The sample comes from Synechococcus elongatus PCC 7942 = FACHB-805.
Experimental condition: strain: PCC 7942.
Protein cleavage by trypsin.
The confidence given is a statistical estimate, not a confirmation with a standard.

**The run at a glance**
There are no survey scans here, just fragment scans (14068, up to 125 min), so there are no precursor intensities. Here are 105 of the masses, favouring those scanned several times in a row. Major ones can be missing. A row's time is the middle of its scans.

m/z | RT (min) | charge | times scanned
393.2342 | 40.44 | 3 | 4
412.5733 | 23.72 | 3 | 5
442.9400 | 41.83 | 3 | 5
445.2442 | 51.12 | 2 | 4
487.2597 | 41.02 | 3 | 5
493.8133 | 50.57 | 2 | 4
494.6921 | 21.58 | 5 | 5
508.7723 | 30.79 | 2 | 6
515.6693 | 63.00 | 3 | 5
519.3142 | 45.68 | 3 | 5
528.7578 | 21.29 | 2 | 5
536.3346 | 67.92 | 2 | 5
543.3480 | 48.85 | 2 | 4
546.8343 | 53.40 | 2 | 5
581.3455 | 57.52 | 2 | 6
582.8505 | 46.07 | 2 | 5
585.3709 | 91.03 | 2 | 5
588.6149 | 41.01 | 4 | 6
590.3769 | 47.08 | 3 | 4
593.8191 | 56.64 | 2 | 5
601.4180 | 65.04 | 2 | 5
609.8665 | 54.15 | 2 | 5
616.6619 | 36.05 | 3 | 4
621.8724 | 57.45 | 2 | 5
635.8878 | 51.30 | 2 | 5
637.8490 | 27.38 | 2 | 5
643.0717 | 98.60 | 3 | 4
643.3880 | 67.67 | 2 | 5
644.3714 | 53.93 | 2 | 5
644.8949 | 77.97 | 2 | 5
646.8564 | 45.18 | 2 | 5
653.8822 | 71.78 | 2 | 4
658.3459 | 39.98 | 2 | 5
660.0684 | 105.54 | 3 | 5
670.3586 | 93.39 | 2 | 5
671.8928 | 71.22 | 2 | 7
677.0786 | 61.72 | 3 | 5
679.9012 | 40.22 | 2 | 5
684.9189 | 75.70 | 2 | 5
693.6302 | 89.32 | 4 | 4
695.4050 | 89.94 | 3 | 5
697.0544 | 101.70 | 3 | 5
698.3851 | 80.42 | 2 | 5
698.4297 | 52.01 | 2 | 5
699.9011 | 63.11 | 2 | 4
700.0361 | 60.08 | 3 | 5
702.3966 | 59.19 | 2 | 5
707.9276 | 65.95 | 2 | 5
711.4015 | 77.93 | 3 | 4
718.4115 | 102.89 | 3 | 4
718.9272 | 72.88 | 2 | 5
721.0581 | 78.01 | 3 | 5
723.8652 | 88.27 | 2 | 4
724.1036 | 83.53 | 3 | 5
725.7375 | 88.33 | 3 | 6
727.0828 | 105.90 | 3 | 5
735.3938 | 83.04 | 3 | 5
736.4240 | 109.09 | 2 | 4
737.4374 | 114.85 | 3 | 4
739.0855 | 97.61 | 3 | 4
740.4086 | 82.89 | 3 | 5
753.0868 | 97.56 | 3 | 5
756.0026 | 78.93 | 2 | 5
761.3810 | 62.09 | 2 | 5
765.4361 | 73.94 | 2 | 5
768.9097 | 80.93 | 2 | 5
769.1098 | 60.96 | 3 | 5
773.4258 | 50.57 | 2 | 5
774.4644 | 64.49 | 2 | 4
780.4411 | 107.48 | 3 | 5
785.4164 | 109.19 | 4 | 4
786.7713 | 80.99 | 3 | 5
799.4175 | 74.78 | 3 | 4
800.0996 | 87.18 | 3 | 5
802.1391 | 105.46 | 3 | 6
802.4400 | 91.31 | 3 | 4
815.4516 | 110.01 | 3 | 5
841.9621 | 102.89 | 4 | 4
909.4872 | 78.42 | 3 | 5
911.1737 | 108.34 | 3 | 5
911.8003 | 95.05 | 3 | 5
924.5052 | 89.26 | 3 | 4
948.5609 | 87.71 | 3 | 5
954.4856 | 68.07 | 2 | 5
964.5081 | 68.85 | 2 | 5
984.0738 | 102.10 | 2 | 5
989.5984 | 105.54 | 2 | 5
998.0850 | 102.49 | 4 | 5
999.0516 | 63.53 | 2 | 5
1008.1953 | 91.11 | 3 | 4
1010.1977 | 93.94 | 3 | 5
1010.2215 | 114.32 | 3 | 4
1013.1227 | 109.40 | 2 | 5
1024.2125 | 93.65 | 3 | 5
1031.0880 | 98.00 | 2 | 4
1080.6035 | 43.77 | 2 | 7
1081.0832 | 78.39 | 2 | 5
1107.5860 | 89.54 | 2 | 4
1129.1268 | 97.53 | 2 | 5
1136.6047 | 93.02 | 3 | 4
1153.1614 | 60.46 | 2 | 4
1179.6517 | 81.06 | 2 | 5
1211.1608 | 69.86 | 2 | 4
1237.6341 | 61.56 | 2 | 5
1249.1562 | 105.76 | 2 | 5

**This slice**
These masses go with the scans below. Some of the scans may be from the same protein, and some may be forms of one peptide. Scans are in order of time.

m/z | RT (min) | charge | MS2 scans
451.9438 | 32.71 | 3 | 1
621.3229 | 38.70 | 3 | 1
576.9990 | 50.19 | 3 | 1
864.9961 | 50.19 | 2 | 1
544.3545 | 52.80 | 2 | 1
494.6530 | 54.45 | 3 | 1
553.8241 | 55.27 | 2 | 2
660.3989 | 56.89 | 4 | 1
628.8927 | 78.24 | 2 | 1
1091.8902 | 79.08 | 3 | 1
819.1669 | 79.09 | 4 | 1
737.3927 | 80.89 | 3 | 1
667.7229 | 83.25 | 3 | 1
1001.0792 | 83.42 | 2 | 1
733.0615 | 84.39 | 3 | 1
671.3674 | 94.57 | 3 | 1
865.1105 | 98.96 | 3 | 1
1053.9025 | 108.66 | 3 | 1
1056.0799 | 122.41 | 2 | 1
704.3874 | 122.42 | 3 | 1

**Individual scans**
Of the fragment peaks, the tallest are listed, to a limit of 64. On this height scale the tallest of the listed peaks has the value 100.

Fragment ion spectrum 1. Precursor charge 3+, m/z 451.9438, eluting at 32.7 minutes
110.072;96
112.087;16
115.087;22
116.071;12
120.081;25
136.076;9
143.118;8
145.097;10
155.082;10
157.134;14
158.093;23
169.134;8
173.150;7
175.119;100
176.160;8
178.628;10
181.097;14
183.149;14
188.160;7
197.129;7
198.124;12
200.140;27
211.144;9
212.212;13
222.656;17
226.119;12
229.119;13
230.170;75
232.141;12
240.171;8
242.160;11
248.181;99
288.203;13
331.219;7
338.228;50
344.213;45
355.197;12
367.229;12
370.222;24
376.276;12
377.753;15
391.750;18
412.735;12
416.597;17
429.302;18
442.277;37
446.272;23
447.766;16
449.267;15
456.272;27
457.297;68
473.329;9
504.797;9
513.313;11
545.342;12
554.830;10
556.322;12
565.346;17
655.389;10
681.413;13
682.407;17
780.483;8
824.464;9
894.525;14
Assignments: 175.119 (y1 +R); 331.219 (y2 +R); 222.656 (y3++ +L); 449.267 (y7++); 344.213 (b1 +(tmt)-N); 457.297 (b2 +L); 682.407 (b4 +PQ); 158.093 (y1-NH3); 556.322 (y4-NH3); 655.389 (y5-NH3); 429.302 (a2); 446.272 (precursor-NH3+++); 112.087 (imm(R-NH3)); 230.170 (intact tag)
ID: (tmt)-NLPQVELRR
Confidence: confident, 99%

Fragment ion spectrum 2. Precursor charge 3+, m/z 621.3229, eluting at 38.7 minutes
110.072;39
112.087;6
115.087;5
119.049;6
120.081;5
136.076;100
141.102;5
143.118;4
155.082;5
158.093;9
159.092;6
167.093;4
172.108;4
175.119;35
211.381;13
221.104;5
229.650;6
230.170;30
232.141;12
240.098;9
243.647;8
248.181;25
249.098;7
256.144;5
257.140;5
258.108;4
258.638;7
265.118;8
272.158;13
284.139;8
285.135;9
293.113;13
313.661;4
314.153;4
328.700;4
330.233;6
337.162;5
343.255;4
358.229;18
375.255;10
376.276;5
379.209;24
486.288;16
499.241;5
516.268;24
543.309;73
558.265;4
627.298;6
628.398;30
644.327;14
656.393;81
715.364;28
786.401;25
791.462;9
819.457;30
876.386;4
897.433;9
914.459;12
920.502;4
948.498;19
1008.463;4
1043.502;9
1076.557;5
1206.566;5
Assignments: 175.119 (y1 +R); 232.141 (y2 +G); 379.209 (y3 +F); 516.268 (y4 +H); 258.638 (y4++); 644.327 (y5 +Q); 715.364 (y6 +A); 786.401 (y7 +A); 914.459 (y8 +Q); 1043.502 (y9 +E); 1206.566 (y10 +Y); 358.229 (b1 +(tmt)-Q); 486.288 (b2 +Q); 543.309 (b3 +G); 656.393 (b4 +L); 819.457 (b5 +Y); 948.498 (b6 +E); 1076.557 (b7 +Q); 158.093 (y1-NH3); 499.241 (y4-NH3); 627.298 (y5-NH3); 314.153 (y5-NH3++); 897.433 (y8-NH3); 330.233 (a1); 628.398 (a4); 791.462 (a5); 920.502 (a6); 240.098 (internal EQ-H2O); 257.140 (internal HF-CO); 258.108 (internal EQ); 265.118 (internal YE-CO); 285.135 (internal HF); 293.113 (internal YE); 337.162 (internal AQH); 110.072 (imm(H)); 112.087 (imm(R-NH3)); 120.081 (imm(F)); 136.076 (imm(Y)); 230.170 (intact tag)
ID: (tmt)-QQGLYEQAAQHFGR
Confidence: confident, 99%

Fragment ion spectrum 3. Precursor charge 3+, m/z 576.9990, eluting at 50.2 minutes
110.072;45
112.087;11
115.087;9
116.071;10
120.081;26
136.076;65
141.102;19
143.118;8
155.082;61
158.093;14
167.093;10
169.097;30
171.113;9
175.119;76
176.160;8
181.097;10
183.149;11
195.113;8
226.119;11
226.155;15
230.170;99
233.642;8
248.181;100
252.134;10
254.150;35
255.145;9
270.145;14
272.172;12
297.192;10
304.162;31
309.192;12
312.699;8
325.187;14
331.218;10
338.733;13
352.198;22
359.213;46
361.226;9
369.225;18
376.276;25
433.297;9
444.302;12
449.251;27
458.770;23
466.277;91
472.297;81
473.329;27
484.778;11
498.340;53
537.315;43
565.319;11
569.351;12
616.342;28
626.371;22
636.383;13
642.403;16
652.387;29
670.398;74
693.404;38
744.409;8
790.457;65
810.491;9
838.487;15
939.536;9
Assignments: 175.119 (y1 +R); 272.172 (y2 +P); 369.225 (y3 +P); 466.277 (y4 +P); 233.642 (y4++); 537.315 (y5 +A); 636.383 (y6 +V); 693.404 (y7 +G); 790.457 (y8 +P); 359.213 (b1 +(tmt)-E); 472.297 (b2 +L); 569.351 (b3 +P); 670.398 (b4 +T); 838.487 (b6 +PA); 939.536 (b7 +T); 158.093 (y1-NH3); 255.145 (y2-NH3); 352.198 (y3-NH3); 449.251 (y4-NH3); 652.387 (b4-H2O); 331.218 (a1); 444.302 (a2); 642.403 (a4); 810.491 (a6); 141.102 (internal PA-CO); 143.118 (internal VA-CO); 155.082 (internal PG); 169.097 (internal PA); 171.113 (internal VA); 195.113 (internal PP); 252.134 (internal TPA-H2O); 254.150 (internal PGV); 270.145 (internal TPA); 325.187 (internal PGVA); 112.087 (imm(R-NH3)); 230.170 (intact tag)
ID: (tmt)-ELPTPATPGVAPPPR
Confidence: confident, 99%

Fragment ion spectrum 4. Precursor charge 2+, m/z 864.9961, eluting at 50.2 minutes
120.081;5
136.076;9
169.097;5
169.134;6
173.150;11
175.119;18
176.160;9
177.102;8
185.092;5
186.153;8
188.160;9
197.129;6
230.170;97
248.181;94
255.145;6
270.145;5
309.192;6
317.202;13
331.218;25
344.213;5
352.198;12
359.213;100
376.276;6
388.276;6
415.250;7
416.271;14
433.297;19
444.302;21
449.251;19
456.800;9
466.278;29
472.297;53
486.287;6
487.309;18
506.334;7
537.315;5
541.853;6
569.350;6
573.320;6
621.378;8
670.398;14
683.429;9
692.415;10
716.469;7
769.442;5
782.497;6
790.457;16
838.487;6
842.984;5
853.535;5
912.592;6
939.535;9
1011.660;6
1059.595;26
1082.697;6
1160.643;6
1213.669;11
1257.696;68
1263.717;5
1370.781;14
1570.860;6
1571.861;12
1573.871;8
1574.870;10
Same neutral mass as scan 3, in a different charge state and at about the same time. The peaks in common include scan 3's b3, b4, b6, b7, y1, y4, y5 and y8.
Assignments: 175.119 (y1 +R); 466.278 (y4 +PPP); 537.315 (y5 +A); 790.457 (y8 +PGV); 1059.595 (y11 +PAT); 1160.643 (y12 +T); 1257.696 (y13 +P); 1370.781 (y14 +L); 359.213 (b1 +(tmt)-E); 472.297 (b2 +L); 569.350 (b3 +P); 670.398 (b4 +T); 838.487 (b6 +PA); 939.535 (b7 +T); 1263.717 (b11); 255.145 (y2-NH3); 352.198 (y3-NH3); 449.251 (y4-NH3); 331.218 (a1); 444.302 (a2); 169.097 (internal PA); 270.145 (internal TPA); 230.170 (intact tag)
ID: (tmt)-ELPTPATPGVAPPPR
Confidence: confident, 99%

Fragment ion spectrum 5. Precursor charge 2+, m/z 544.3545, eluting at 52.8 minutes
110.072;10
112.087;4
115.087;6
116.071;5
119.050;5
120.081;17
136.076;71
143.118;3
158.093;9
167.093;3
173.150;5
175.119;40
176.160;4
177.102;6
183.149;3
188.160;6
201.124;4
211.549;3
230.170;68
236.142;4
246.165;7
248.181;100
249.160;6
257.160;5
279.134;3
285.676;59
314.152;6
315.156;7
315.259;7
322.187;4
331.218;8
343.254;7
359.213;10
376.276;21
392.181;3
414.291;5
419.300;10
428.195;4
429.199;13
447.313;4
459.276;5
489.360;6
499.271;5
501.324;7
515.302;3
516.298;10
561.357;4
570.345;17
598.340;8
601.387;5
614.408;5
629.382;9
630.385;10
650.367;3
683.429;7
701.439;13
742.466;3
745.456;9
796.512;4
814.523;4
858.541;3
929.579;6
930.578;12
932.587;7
Assignments: 175.119 (y1 +R); 745.456 (y7); 343.254 (b1 +(tmt)-I); 414.291 (b2 +A); 501.324 (b3 +S); 614.408 (b4 +I); 701.439 (b5 +S); 814.523 (b6 +L); 158.093 (y1-NH3); 257.160 (y2-NH3); 683.429 (b5-H2O); 796.512 (b6-H2O); 315.259 (a1); 112.087 (imm(R-NH3)); 230.170 (intact tag)
ID: (tmt)-IASISLVR
Confidence: confident, 99%

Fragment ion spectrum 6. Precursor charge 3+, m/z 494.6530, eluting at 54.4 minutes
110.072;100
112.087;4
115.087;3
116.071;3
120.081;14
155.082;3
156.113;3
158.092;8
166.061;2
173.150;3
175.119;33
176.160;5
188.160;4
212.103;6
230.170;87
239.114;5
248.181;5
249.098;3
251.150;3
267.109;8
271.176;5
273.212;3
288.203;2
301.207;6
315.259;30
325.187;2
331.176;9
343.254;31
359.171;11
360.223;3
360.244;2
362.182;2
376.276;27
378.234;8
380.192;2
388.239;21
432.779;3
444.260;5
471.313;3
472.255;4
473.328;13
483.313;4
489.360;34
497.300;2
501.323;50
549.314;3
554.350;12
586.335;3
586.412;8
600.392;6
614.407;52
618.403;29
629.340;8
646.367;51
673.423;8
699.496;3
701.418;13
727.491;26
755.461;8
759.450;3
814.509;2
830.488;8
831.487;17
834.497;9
Assignments: 376.276 (y1 +K(tmt)); 489.360 (y2 +L); 618.403 (y3 +E); 755.461 (y4 +H); 378.234 (y4++); 301.207 (b1 +(tmt)-A); 388.239 (b2 +S); 501.323 (b3 +L); 614.407 (b4 +L); 727.491 (b5 +L); 432.779 (b6++ +H); 497.300 (b7++ +E); 600.392 (y3-H2O); 483.313 (b3-H2O); 273.212 (a1); 360.244 (a2); 473.328 (a3); 586.412 (a4); 699.496 (a5); 239.114 (internal HE-CO); 249.098 (internal HE-H2O); 251.150 (internal LH); 267.109 (internal HE); 362.182 (internal LHE-H2O); 380.192 (internal LHE); 110.072 (imm(H)); 230.170 (intact tag)
ID: (tmt)-ASLLLHELK(tmt)
Confidence: confident, 99%
Another precursor seems to contribute: (tmt)-IPGGFLR, 2+, precursor 494.81. Ions: 175.119 (y1); 288.203 (y2); 549.314 (y5); 554.350 (b4); 646.367 (y6); 701.418 (b5)

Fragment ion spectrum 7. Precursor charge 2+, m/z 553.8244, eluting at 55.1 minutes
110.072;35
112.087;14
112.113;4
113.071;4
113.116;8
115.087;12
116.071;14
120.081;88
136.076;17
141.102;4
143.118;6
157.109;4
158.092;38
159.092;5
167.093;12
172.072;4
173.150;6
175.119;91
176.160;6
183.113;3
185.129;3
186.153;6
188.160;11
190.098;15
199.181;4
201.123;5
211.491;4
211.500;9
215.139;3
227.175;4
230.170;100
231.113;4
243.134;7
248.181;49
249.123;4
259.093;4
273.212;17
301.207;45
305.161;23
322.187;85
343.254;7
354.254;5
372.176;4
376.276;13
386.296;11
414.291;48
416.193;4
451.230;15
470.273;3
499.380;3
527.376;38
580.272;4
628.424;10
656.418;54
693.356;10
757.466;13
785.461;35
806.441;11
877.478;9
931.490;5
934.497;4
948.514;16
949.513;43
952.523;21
Assignments: 175.119 (y1 +R); 322.187 (y2 +F); 451.230 (y3 +E); 580.272 (y4 +E); 693.356 (y5 +L); 806.441 (y6 +I); 301.207 (b1 +(tmt)-A); 414.291 (b2 +I); 527.376 (b3 +L); 656.418 (b4 +E); 785.461 (b5 +E); 157.109 (y1-H2O); 158.092 (y1-NH3); 305.161 (y2-NH3); 273.212 (a1); 386.296 (a2); 499.380 (a3); 628.424 (a4); 757.466 (a5); 199.181 (internal IL-CO); 215.139 (internal LE-CO); 227.175 (internal IL); 243.134 (internal LE); 259.093 (internal EE); 372.176 (internal LEE); 112.087 (imm(R-NH3)); 120.081 (imm(F)); 230.170 (intact tag)
ID: (tmt)-AILEEFR
Confidence: confident, 99%

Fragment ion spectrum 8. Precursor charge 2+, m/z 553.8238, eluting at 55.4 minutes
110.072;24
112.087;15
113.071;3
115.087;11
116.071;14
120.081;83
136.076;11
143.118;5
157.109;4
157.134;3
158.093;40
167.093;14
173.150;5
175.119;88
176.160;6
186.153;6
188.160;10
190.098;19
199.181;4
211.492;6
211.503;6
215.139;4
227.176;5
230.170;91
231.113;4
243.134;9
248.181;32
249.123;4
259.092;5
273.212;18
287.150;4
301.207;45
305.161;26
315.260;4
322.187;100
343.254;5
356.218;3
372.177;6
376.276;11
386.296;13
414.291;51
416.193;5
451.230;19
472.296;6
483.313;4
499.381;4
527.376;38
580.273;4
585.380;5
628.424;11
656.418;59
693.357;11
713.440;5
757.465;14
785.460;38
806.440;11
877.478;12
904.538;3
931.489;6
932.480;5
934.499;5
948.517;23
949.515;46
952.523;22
The same precursor as scan 7 and at about the same time. Recurring here: that scan's b4, b5, y1, y2, y3, y4, y5 and y6.
Assignments: 175.119 (y1 +R); 322.187 (y2 +F); 451.230 (y3 +E); 580.273 (y4 +E); 693.357 (y5 +L); 806.440 (y6 +I); 301.207 (b1 +(tmt)-A); 414.291 (b2 +I); 527.376 (b3 +L); 656.418 (b4 +E); 785.460 (b5 +E); 157.109 (y1-H2O); 158.093 (y1-NH3); 305.161 (y2-NH3); 273.212 (a1); 386.296 (a2); 499.381 (a3); 628.424 (a4); 757.465 (a5); 199.181 (internal IL-CO); 215.139 (internal LE-CO); 227.176 (internal IL); 243.134 (internal LE); 259.092 (internal EE); 356.218 (internal ILE); 372.177 (internal LEE); 112.087 (imm(R-NH3)); 120.081 (imm(F)); 230.170 (intact tag)
ID: (tmt)-AILEEFR
Confidence: confident, 99%

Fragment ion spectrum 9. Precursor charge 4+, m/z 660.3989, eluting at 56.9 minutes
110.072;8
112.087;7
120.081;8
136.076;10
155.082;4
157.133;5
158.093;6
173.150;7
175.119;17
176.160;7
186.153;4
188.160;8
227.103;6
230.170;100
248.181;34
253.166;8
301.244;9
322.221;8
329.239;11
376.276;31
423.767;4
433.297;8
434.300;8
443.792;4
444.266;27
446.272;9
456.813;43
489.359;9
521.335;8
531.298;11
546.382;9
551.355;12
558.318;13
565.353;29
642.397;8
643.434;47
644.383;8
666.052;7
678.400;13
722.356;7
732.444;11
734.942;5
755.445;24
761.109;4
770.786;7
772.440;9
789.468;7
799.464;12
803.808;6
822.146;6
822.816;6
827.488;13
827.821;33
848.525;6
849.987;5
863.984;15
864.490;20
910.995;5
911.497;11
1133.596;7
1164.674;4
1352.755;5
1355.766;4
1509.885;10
Assignments: 376.276 (y1 +K(tmt)); 489.359 (y2 +I); 546.382 (y3 +G); 643.434 (y4 +P); 322.221 (y4++); 456.813 (y6++ +LR); 521.335 (y7++ +E); 642.397 (y9++ +LE); 1509.885 (y11 +PE); 755.445 (y11++); 732.444 (y15+++); 770.786 (y16+++ +D); 329.239 (b1 +(tmt)-V); 444.266 (b2 +D); 531.298 (b3 +S); 644.383 (b4 +L); 772.440 (b5 +Q); 565.353 (b6++ +K(tmt)); 678.400 (b8++ +PE); 734.942 (b9++ +L); 799.464 (b10++ +E); 863.984 (b11++ +E); 666.052 (b13+++ +LR); 301.244 (a1); 155.082 (internal PG); 227.103 (internal PE); 112.087 (imm(R-NH3)); 230.170 (intact tag); 864.490 (b11++ iso1)
ID: (tmt)-VDSLQK(tmt)PELEELRPGIK(tmt)
Confidence: confident, 99%

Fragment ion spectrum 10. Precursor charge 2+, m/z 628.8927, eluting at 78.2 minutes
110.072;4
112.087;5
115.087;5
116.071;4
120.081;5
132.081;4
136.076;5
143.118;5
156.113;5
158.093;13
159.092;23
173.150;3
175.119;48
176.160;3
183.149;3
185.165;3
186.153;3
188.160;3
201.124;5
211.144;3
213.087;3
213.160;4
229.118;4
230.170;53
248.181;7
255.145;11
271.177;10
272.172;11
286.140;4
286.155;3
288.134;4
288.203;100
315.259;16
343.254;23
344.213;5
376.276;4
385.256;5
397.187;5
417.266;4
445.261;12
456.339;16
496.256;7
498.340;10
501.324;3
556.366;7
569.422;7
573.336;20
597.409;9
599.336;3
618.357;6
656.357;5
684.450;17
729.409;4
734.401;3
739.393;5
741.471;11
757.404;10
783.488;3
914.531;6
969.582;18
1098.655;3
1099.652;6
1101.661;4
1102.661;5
Assignments: 175.119 (y1 +R); 288.203 (y2 +I); 573.336 (y5 +GID); 914.531 (y8 +LID); 343.254 (b1 +(tmt)-I); 456.339 (b2 +L); 569.422 (b3 +I); 684.450 (b4 +D); 741.471 (b5 +G); 969.582 (b7 +ID); 158.093 (y1-NH3); 271.177 (y2-NH3); 315.259 (a1); 201.124 (internal ID-CO); 229.118 (internal ID); 286.140 (internal IDG); 112.087 (imm(R-NH3)); 230.170 (intact tag)
ID: (tmt)-ILIDGIDIR
Confidence: possible, 50%
Competing matches: (tmt)-ILLDGIDLR [possible, 50%]
The I/L forms fit the peaks equally well.

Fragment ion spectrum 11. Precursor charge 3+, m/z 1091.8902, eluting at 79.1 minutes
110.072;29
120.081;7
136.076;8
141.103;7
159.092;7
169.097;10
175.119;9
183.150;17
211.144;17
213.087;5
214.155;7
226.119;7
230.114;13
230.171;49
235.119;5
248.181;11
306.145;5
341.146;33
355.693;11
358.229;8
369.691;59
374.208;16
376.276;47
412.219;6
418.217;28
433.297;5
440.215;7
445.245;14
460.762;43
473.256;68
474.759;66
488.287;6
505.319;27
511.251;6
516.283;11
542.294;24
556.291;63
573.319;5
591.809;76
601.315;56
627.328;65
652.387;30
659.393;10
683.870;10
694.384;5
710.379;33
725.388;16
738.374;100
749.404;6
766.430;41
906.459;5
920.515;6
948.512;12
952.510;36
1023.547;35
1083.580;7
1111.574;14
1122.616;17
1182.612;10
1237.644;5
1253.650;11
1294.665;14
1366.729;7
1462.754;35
Assignments: 376.276 (y1 +K(tmt)); 505.319 (y2 +E); 652.387 (y3 +F); 766.430 (y4 +N); 952.510 (y5 +W); 1023.547 (y6 +A); 1122.616 (y7 +V); 1237.644 (y8 +D); 1294.665 (y9 +G); 1462.754 (y11 +PA); 358.229 (b2 +(tmt)-GA); 473.256 (b3 +D); 601.315 (b4 +Q); 738.374 (b5 +H); 369.691 (b5++); 418.217 (b6++ +P); 948.512 (b7 +L); 474.759 (b7++); 1111.574 (b8 +Y); 556.291 (b8++); 1182.612 (b9 +A); 591.809 (b9++); 1253.650 (b10 +A); 627.328 (b10++); 1366.729 (b11 +L); 683.870 (b11++); 906.459 (b15++); 488.287 (y2-NH3); 749.404 (y4-NH3); 725.388 (b12-H2O++); 573.319 (a4); 710.379 (a5); 920.515 (a7); 1083.580 (a8); 141.103 (internal PA-CO); 169.097 (internal PA); 183.150 (internal PL-CO); 211.144 (internal PL); 213.087 (internal DP); 226.119 (internal PAG); 230.114 (internal TQ); 235.119 (internal HP); 306.145 (internal YAA); 341.146 (internal DPAG); 374.208 (internal PLY); 440.215 (internal PAGDV); 445.245 (internal PLYA); 511.251 (internal PAGDVA); 516.283 (internal PLYAA); 110.072 (imm(H)); 120.081 (imm(F)); 136.076 (imm(Y)); 159.092 (imm(W)); 230.171 (intact tag)
ID: (tmt)-GADQHPLYAALTQTDPAGDVAWNFEK(tmt)
Confidence: confident, 99%

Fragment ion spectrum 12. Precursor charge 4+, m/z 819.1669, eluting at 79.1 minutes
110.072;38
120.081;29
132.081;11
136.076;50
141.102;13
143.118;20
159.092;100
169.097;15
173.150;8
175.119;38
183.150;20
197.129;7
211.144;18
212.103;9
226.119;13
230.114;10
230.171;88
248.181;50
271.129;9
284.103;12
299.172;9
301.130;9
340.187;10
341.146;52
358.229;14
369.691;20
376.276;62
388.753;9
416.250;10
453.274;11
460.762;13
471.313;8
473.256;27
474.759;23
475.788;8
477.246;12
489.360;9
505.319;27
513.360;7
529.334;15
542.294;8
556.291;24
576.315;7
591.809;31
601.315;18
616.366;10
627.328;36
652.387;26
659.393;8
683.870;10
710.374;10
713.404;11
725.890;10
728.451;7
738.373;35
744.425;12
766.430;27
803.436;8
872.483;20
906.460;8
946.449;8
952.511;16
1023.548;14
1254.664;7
Same neutral mass as scan 11, in a different charge state and at about the same time. Shared peaks include that scan's b11++, b15++, y1, y2, y3, y4, y5 and y6.
Assignments: 376.276 (y1 +K(tmt)); 505.319 (y2 +E); 652.387 (y3 +F); 766.430 (y4 +N); 952.511 (y5 +W); 1023.548 (y6 +A); 358.229 (b2 +(tmt)-GA); 473.256 (b3 +D); 601.315 (b4 +Q); 738.373 (b5 +H); 369.691 (b5++); 474.759 (b7++ +PL); 556.291 (b8++ +Y); 591.809 (b9++ +A); 627.328 (b10++ +A); 683.870 (b11++ +L); 906.460 (b15++); 710.374 (a5); 141.102 (internal PA-CO); 169.097 (internal PA); 183.150 (internal PL-CO); 211.144 (internal PL); 212.103 (internal TQ-H2O); 226.119 (internal PAG); 230.114 (internal TQ); 301.130 (internal WN); 341.146 (internal DPAG); 110.072 (imm(H)); 120.081 (imm(F)); 136.076 (imm(Y)); 159.092 (imm(W)); 230.171 (intact tag)
ID: (tmt)-GADQHPLYAALTQTDPAGDVAWNFEK(tmt)
Confidence: confident, 99%

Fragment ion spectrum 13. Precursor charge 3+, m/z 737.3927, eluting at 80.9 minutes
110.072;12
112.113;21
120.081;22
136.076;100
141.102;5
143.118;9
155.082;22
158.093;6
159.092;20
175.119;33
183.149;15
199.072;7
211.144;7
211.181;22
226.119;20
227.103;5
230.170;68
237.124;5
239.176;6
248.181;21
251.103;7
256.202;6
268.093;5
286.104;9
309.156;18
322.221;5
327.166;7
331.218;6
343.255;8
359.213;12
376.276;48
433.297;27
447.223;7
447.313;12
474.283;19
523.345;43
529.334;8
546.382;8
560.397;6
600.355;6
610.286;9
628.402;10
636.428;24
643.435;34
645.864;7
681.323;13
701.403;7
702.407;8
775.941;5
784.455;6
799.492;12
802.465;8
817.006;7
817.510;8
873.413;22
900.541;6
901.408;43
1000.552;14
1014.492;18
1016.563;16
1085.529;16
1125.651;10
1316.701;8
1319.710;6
Assignments: 376.276 (y1 +K(tmt)); 523.345 (y2 +F); 636.428 (y3 +L); 799.492 (y4 +Y); 900.541 (y5 +T); 1125.651 (y8 +PGA); 447.223 (b2 +(tmt)-GC(cam)); 610.286 (b3 +Y); 681.323 (b4 +A); 901.408 (b6 +GY); 1014.492 (b7 +L); 1085.529 (b8 +A); 873.413 (a6); 226.119 (internal APG); 327.166 (internal PGAT); 120.081 (imm(F)); 136.076 (imm(Y)); 230.170 (intact tag)
ID: (tmt)-GC(cam)YAGYLAPGATYLFK(tmt)
Confidence: confident, 99%
Another precursor seems to contribute: (tmt)-ELQTIADLWR, 2+, precursor 737.42. Ions: 175.119 (y1); 474.283 (y3); 600.355 (b3); 701.403 (b4); 1000.552 (b7)

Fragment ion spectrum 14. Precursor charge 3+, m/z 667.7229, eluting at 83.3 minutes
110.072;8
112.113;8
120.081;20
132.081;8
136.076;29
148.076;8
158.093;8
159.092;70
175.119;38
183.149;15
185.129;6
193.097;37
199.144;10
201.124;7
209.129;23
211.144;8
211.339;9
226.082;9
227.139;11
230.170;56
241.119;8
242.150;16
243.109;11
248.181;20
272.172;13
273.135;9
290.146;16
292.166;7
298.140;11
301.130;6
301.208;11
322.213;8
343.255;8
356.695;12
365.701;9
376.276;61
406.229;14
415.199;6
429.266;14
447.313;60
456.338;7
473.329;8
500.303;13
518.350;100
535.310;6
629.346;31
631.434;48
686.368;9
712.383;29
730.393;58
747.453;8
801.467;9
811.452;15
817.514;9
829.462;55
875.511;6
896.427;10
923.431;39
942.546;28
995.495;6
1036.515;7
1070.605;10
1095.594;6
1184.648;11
Assignments: 376.276 (y1 +K(tmt)); 447.313 (y2 +A); 518.350 (y3 +A); 631.434 (y4 +L); 817.514 (y5 +W); 301.208 (b1 +(tmt)-A); 429.266 (b2 +Q); 500.303 (b3 +A); 629.346 (b4 +E); 730.393 (b5 +T); 829.462 (b6 +V); 942.546 (b7 +L); 1070.605 (b8 +Q); 1184.648 (b9 +N); 712.383 (b5-H2O); 811.452 (b6-H2O); 801.467 (a6); 185.129 (internal LA); 201.124 (internal TV); 242.150 (internal LQ); 243.109 (internal QN); 273.135 (internal NW-CO); 301.130 (internal NW); 159.092 (imm(W)); 230.170 (intact tag)
ID: (tmt)-AQAETVLQNWLAAK(tmt)
Confidence: confident, 99%

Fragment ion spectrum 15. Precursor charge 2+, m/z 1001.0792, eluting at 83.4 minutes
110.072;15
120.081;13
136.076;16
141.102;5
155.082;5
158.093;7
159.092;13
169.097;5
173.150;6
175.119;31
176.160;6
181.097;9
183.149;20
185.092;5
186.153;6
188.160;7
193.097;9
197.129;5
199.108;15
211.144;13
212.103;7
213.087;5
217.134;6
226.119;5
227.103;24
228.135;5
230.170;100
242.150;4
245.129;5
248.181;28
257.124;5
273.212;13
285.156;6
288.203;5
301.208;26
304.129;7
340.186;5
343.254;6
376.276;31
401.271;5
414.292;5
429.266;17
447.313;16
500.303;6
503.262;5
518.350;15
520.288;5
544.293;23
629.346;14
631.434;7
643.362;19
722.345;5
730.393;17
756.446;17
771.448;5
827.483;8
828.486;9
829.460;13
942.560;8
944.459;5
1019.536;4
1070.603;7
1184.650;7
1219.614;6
Same neutral mass as scan 14, in a different charge state and at about the same time. Recurring here: that scan's b5, b6, b8, b9, y1, y2, y3 and y4.
Assignments: 376.276 (y1 +K(tmt)); 447.313 (y2 +A); 518.350 (y3 +A); 631.434 (y4 +L); 301.208 (b1 +(tmt)-A); 429.266 (b2 +Q); 500.303 (b3 +A); 629.346 (b4 +E); 730.393 (b5 +T); 829.460 (b6 +V); 1070.603 (b8 +LQ); 1184.650 (b9 +N); 273.212 (a1); 401.271 (a2); 159.092 (imm(W)); 230.170 (intact tag)
ID: (tmt)-AQAETVLQNWLAAK(tmt)
Confidence: confident, 99%

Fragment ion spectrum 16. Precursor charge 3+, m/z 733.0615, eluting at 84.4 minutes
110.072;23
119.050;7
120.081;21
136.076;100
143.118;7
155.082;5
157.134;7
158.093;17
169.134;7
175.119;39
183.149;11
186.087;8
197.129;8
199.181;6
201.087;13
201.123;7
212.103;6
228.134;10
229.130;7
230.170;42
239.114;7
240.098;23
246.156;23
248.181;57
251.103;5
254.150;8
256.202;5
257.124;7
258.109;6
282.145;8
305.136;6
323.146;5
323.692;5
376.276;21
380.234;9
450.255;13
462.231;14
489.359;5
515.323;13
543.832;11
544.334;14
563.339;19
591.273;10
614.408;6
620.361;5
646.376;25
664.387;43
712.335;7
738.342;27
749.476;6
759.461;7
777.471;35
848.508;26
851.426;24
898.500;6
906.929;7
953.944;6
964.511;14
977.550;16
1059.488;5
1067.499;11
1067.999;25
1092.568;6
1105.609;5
Assignments: 175.119 (y1 +R); 246.156 (y2 +A); 462.231 (y4 +SE); 591.273 (y5 +E); 738.342 (y6 +F); 851.426 (y7 +L); 964.511 (y8 +L); 1092.568 (y9 +Q); 450.255 (b2 +(tmt)-GY); 563.339 (b3 +L); 664.387 (b4 +T); 777.471 (b5 +L); 848.508 (b6 +A); 977.550 (b7 +E); 1105.609 (b8 +Q); 158.093 (y1-NH3); 229.130 (y2-NH3); 646.376 (b4-H2O); 759.461 (b5-H2O); 749.476 (a5); 201.087 (internal AE); 240.098 (internal EQ-H2O); 257.124 (internal QQ); 258.109 (internal EQ); 120.081 (imm(F)); 136.076 (imm(Y)); 230.170 (intact tag)
ID: (tmt)-GYLTLAEQQLLFESEAR
Confidence: confident, 99%

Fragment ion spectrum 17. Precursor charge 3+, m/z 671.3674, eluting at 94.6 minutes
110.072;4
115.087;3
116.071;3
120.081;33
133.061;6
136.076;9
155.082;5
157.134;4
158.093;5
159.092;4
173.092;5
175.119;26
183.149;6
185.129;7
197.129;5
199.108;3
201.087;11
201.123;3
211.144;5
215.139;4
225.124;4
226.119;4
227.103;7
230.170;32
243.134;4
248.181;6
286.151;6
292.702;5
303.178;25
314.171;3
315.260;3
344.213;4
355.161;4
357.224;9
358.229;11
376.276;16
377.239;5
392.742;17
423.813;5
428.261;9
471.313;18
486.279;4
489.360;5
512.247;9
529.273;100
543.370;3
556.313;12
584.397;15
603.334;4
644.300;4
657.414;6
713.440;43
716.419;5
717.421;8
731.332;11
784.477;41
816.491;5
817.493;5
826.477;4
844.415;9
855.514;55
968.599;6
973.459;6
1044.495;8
Assignments: 175.119 (y1 +R); 303.178 (y2 +Q); 529.273 (y4 +PE); 644.300 (y5 +D); 731.332 (y6 +S); 844.415 (y7 +L); 973.459 (y8 +E); 1044.495 (y9 +A); 358.229 (b1 +(tmt)-Q); 471.313 (b2 +L); 584.397 (b3 +L); 713.440 (b4 +E); 784.477 (b5 +A); 855.514 (b6 +A); 968.599 (b7 +I); 158.093 (y1-NH3); 286.151 (y2-NH3); 512.247 (y4-NH3); 157.134 (internal AI-CO); 173.092 (internal EA-CO); 185.129 (internal AI); 199.108 (internal PE-CO); 201.087 (internal EA); 201.123 (internal LS); 215.139 (internal LE-CO); 225.124 (internal LE-H2O); 227.103 (internal PE); 243.134 (internal LE); 314.171 (internal LEA); 355.161 (internal PEQ); 230.170 (intact tag)
ID: (tmt)-QLLEAAIAELSDPEQR
Confidence: confident, 99%

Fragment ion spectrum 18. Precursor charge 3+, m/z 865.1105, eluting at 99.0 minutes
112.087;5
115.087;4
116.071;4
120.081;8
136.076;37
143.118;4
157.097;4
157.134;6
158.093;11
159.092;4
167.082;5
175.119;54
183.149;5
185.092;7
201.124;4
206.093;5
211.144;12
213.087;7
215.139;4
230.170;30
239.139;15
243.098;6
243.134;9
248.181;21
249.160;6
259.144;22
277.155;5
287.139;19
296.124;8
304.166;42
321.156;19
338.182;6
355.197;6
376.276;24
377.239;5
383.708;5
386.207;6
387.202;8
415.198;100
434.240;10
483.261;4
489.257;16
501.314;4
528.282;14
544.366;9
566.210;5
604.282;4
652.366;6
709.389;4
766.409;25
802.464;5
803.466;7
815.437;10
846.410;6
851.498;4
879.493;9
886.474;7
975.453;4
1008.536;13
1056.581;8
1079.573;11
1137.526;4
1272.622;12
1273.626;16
Assignments: 175.119 (y1 +R); 489.257 (y3 +WQ); 604.282 (y4 +D); 846.410 (y6 +LE); 975.453 (y7 +E); 1272.622 (y10 +PSL); 377.239 (b1 +(tmt)-F); 652.366 (b3 +FQ); 709.389 (b4 +G); 766.409 (b5 +G); 879.493 (b6 +L); 1008.536 (b7 +E); 1079.573 (b8 +A); 158.093 (y1-NH3); 415.198 (y6-NH3++); 851.498 (a6); 112.087 (imm(R-NH3)); 120.081 (imm(F)); 159.092 (imm(W)); 230.170 (intact tag); 1273.626 (y10 iso1)
ID: (tmt)-FFQGGLEAIEPSLELEDWQR
Confidence: confident, 99%

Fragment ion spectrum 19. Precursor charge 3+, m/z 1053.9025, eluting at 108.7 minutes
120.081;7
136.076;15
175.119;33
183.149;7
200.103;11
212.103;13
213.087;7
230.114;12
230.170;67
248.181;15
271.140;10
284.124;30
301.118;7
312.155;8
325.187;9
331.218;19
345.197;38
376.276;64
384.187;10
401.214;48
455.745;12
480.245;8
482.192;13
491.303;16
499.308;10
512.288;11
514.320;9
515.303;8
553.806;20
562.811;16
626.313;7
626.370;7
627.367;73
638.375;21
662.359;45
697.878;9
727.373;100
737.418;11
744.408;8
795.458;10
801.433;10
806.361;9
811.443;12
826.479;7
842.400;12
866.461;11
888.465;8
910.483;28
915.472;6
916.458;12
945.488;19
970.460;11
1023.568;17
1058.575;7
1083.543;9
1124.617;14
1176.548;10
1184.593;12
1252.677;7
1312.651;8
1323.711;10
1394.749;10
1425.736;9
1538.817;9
Assignments: 175.119 (y1 +R); 401.214 (y3 +PE); 727.373 (y6 +PTQ); 842.400 (y7 +D); 970.460 (y8 +Q); 1083.543 (y9 +L); 1184.593 (y10 +T); 1312.651 (y11 +Q); 1425.736 (y12 +L); 1538.817 (y13 +I); 331.218 (b1 +(tmt)-T); 499.308 (b3 +PA); 627.367 (b4 +Q); 795.458 (b6 +PA); 910.483 (b7 +D); 1023.568 (b8 +L); 1124.617 (b9 +T); 1252.677 (b10 +Q); 1323.711 (b11 +A); 1394.749 (b12 +A); 384.187 (y3-NH3); 200.103 (internal AQ); 212.103 (internal TQ-H2O); 213.087 (internal DP); 230.114 (internal TQ); 271.140 (internal QAA); 284.124 (internal PAD); 626.313 (internal PADLTQ); 230.170 (intact tag)
ID: (tmt)-TPAQPADLTQAAQVILQTLQDPTQPER
Confidence: confident, 99%

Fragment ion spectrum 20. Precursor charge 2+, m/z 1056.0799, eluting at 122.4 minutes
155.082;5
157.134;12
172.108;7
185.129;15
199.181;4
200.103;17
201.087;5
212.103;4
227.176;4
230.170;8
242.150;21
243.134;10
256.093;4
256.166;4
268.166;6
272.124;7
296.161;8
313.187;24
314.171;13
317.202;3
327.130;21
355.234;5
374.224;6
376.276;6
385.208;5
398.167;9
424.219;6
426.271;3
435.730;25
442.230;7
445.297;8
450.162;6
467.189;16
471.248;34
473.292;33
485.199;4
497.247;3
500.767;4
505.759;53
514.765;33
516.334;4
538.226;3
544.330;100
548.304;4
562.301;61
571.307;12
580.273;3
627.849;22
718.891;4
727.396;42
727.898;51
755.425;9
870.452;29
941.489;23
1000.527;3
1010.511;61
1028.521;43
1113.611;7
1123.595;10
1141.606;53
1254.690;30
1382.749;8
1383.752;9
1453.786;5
Assignments: 317.202 (b1 +(tmt)-S); 374.224 (b2 +G); 473.292 (b3 +V); 544.330 (b4 +A); 755.425 (b6 +PN); 870.452 (b7 +D); 941.489 (b8 +A); 1028.521 (b9 +S); 1141.606 (b10 +L); 1254.690 (b11 +I); 1382.749 (b12 +Q); 1453.786 (b13 +A); 256.166 (y3-H2O); 1010.511 (b9-H2O); 1123.595 (b10-H2O); 445.297 (a3); 516.334 (a4); 1000.527 (a9); 1113.611 (a10); 268.166 (internal VAP); 272.124 (internal EAA); 296.161 (internal AIE-H2O); 313.187 (internal IQA); 314.171 (internal AIE); 327.130 (internal PND); 355.234 (internal LIQ); 385.208 (internal AIEA); 398.167 (internal APND); 426.271 (internal LIQA); 442.230 (internal QAIE); 485.199 (internal PNDAS); 230.170 (intact tag); 1383.752 (b12 iso1)
ID: (tmt)-SGVAPNDASLIQAIEAALAA
Confidence: confident, 99%

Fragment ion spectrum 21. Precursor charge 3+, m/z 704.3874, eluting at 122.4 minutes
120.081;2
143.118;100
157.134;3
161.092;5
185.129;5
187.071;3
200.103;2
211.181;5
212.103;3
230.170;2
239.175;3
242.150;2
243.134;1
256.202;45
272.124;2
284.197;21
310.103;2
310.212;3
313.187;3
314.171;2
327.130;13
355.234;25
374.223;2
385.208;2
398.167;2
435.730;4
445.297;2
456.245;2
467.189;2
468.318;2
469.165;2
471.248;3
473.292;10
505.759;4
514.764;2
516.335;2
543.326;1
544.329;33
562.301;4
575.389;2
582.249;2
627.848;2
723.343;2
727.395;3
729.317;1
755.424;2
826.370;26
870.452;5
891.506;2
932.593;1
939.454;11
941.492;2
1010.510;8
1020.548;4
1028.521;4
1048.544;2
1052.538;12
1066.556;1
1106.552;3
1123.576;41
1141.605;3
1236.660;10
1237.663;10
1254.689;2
The same neutral mass as scan 20, in a different charge state and at about the same time. Recurring here: that scan's b3, b4, b6, b7, b8, b9, b10 and b11.
Assignments: 161.092 (y2 +AA); 374.223 (b2 +(tmt)-SG); 473.292 (b3 +V); 544.329 (b4 +A); 755.424 (b6 +PN); 870.452 (b7 +D); 941.492 (b8 +A); 1028.521 (b9 +S); 1141.605 (b10 +L); 1254.689 (b11 +I); 1010.510 (b9-H2O); 1237.663 (b11-NH3); 445.297 (a3); 516.335 (a4); 272.124 (internal EAA); 313.187 (internal IQA); 314.171 (internal AIE); 327.130 (internal PND); 355.234 (internal LIQ); 385.208 (internal AIEA); 398.167 (internal APND); 230.170 (intact tag)
ID: (tmt)-SGVAPNDASLIQAIEAALAA
Confidence: confident, 99%

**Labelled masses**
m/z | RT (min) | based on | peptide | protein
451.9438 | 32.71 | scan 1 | (tmt)-NLPQVELRR | ATPase (Q31Q55)
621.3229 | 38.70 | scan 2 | (tmt)-QQGLYEQAAQHFGR | Cell division protein Ftn2 (Q93AK0)
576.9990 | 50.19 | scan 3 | (tmt)-ELPTPATPGVAPPPR | Cell division protein Ftn2 (Q93AK0)
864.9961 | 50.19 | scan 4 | (tmt)-ELPTPATPGVAPPPR | Cell division protein Ftn2 (Q93AK0)
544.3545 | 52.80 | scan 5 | (tmt)-IASISLVR | Cell division protein Ftn2 (Q93AK0)
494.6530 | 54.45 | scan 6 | (tmt)-ASLLLHELK(tmt) | Cell division protein Ftn2 (Q93AK0)
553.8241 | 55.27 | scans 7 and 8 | (tmt)-AILEEFR | acsF
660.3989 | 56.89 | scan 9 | (tmt)-VDSLQK(tmt)PELEELRPGIK(tmt) | acsF
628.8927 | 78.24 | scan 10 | (tmt)-ILIDGIDIR (I or L uncertain) | ATPase (Q31Q55)
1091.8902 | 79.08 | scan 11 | (tmt)-GADQHPLYAALTQTDPAGDVAWNFEK(tmt) | Glutathione peroxidase (Q79PF2)
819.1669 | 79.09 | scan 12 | (tmt)-GADQHPLYAALTQTDPAGDVAWNFEK(tmt) | Glutathione peroxidase (Q79PF2)
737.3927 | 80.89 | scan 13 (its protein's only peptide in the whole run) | (tmt)-GC(cam)YAGYLAPGATYLFK(tmt) | Flavin-containing monoamine oxidase (Q31RB8) (rests on one peptide)
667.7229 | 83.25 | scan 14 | (tmt)-AQAETVLQNWLAAK(tmt) | Cell division protein Ftn2 (Q93AK0)
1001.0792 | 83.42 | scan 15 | (tmt)-AQAETVLQNWLAAK(tmt) | Cell division protein Ftn2 (Q93AK0)
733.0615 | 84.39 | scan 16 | (tmt)-GYLTLAEQQLLFESEAR | Cell division protein Ftn2 (Q93AK0)
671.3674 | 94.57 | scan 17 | (tmt)-QLLEAAIAELSDPEQR | Cell division protein Ftn2 (Q93AK0)
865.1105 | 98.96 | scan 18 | (tmt)-FFQGGLEAIEPSLELEDWQR | Cell division protein Ftn2 (Q93AK0)
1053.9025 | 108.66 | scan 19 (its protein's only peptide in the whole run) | (tmt)-TPAQPADLTQAAQVILQTLQDPTQPER | Lipid-A-disaccharide synthase (Q31QG1) (rests on one peptide)
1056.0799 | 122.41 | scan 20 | (tmt)-SGVAPNDASLIQAIEAALAA | Glutathione peroxidase (Q79PF2)
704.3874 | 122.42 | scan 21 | (tmt)-SGVAPNDASLIQAIEAALAA | Glutathione peroxidase (Q79PF2)

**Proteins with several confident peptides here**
- Scans 1 and 10: 2 peptides of ATPase (Synpcc7942_0782, Q31Q55). These scans cover residues 414-431 of its 598 residues.
- Scans 2, 3, 4, 5, 6, 14, 15, 16, 17 and 18: 8 peptides of Cell division protein Ftn2 (Synpcc7942_1943, Q93AK0). These scans cover residues 48-63, 70-89, 148-161, 246-262, 292-300, 420-434, 510-523 and 624-631 of its 631 residues.
- Scans 7, 8 and 9: 2 peptides of Magnesium-protoporphyrin IX monomethyl ester [oxidative] cyclase (acsF, Q31LY2). These scans cover residues 2-18 and 52-58 of its 358 residues.
- Scans 11, 12, 20 and 21: 2 peptides of Glutathione peroxidase (SEF0013, Q79PF2). These scans cover residues 108-133 and 148-167 of its 167 residues.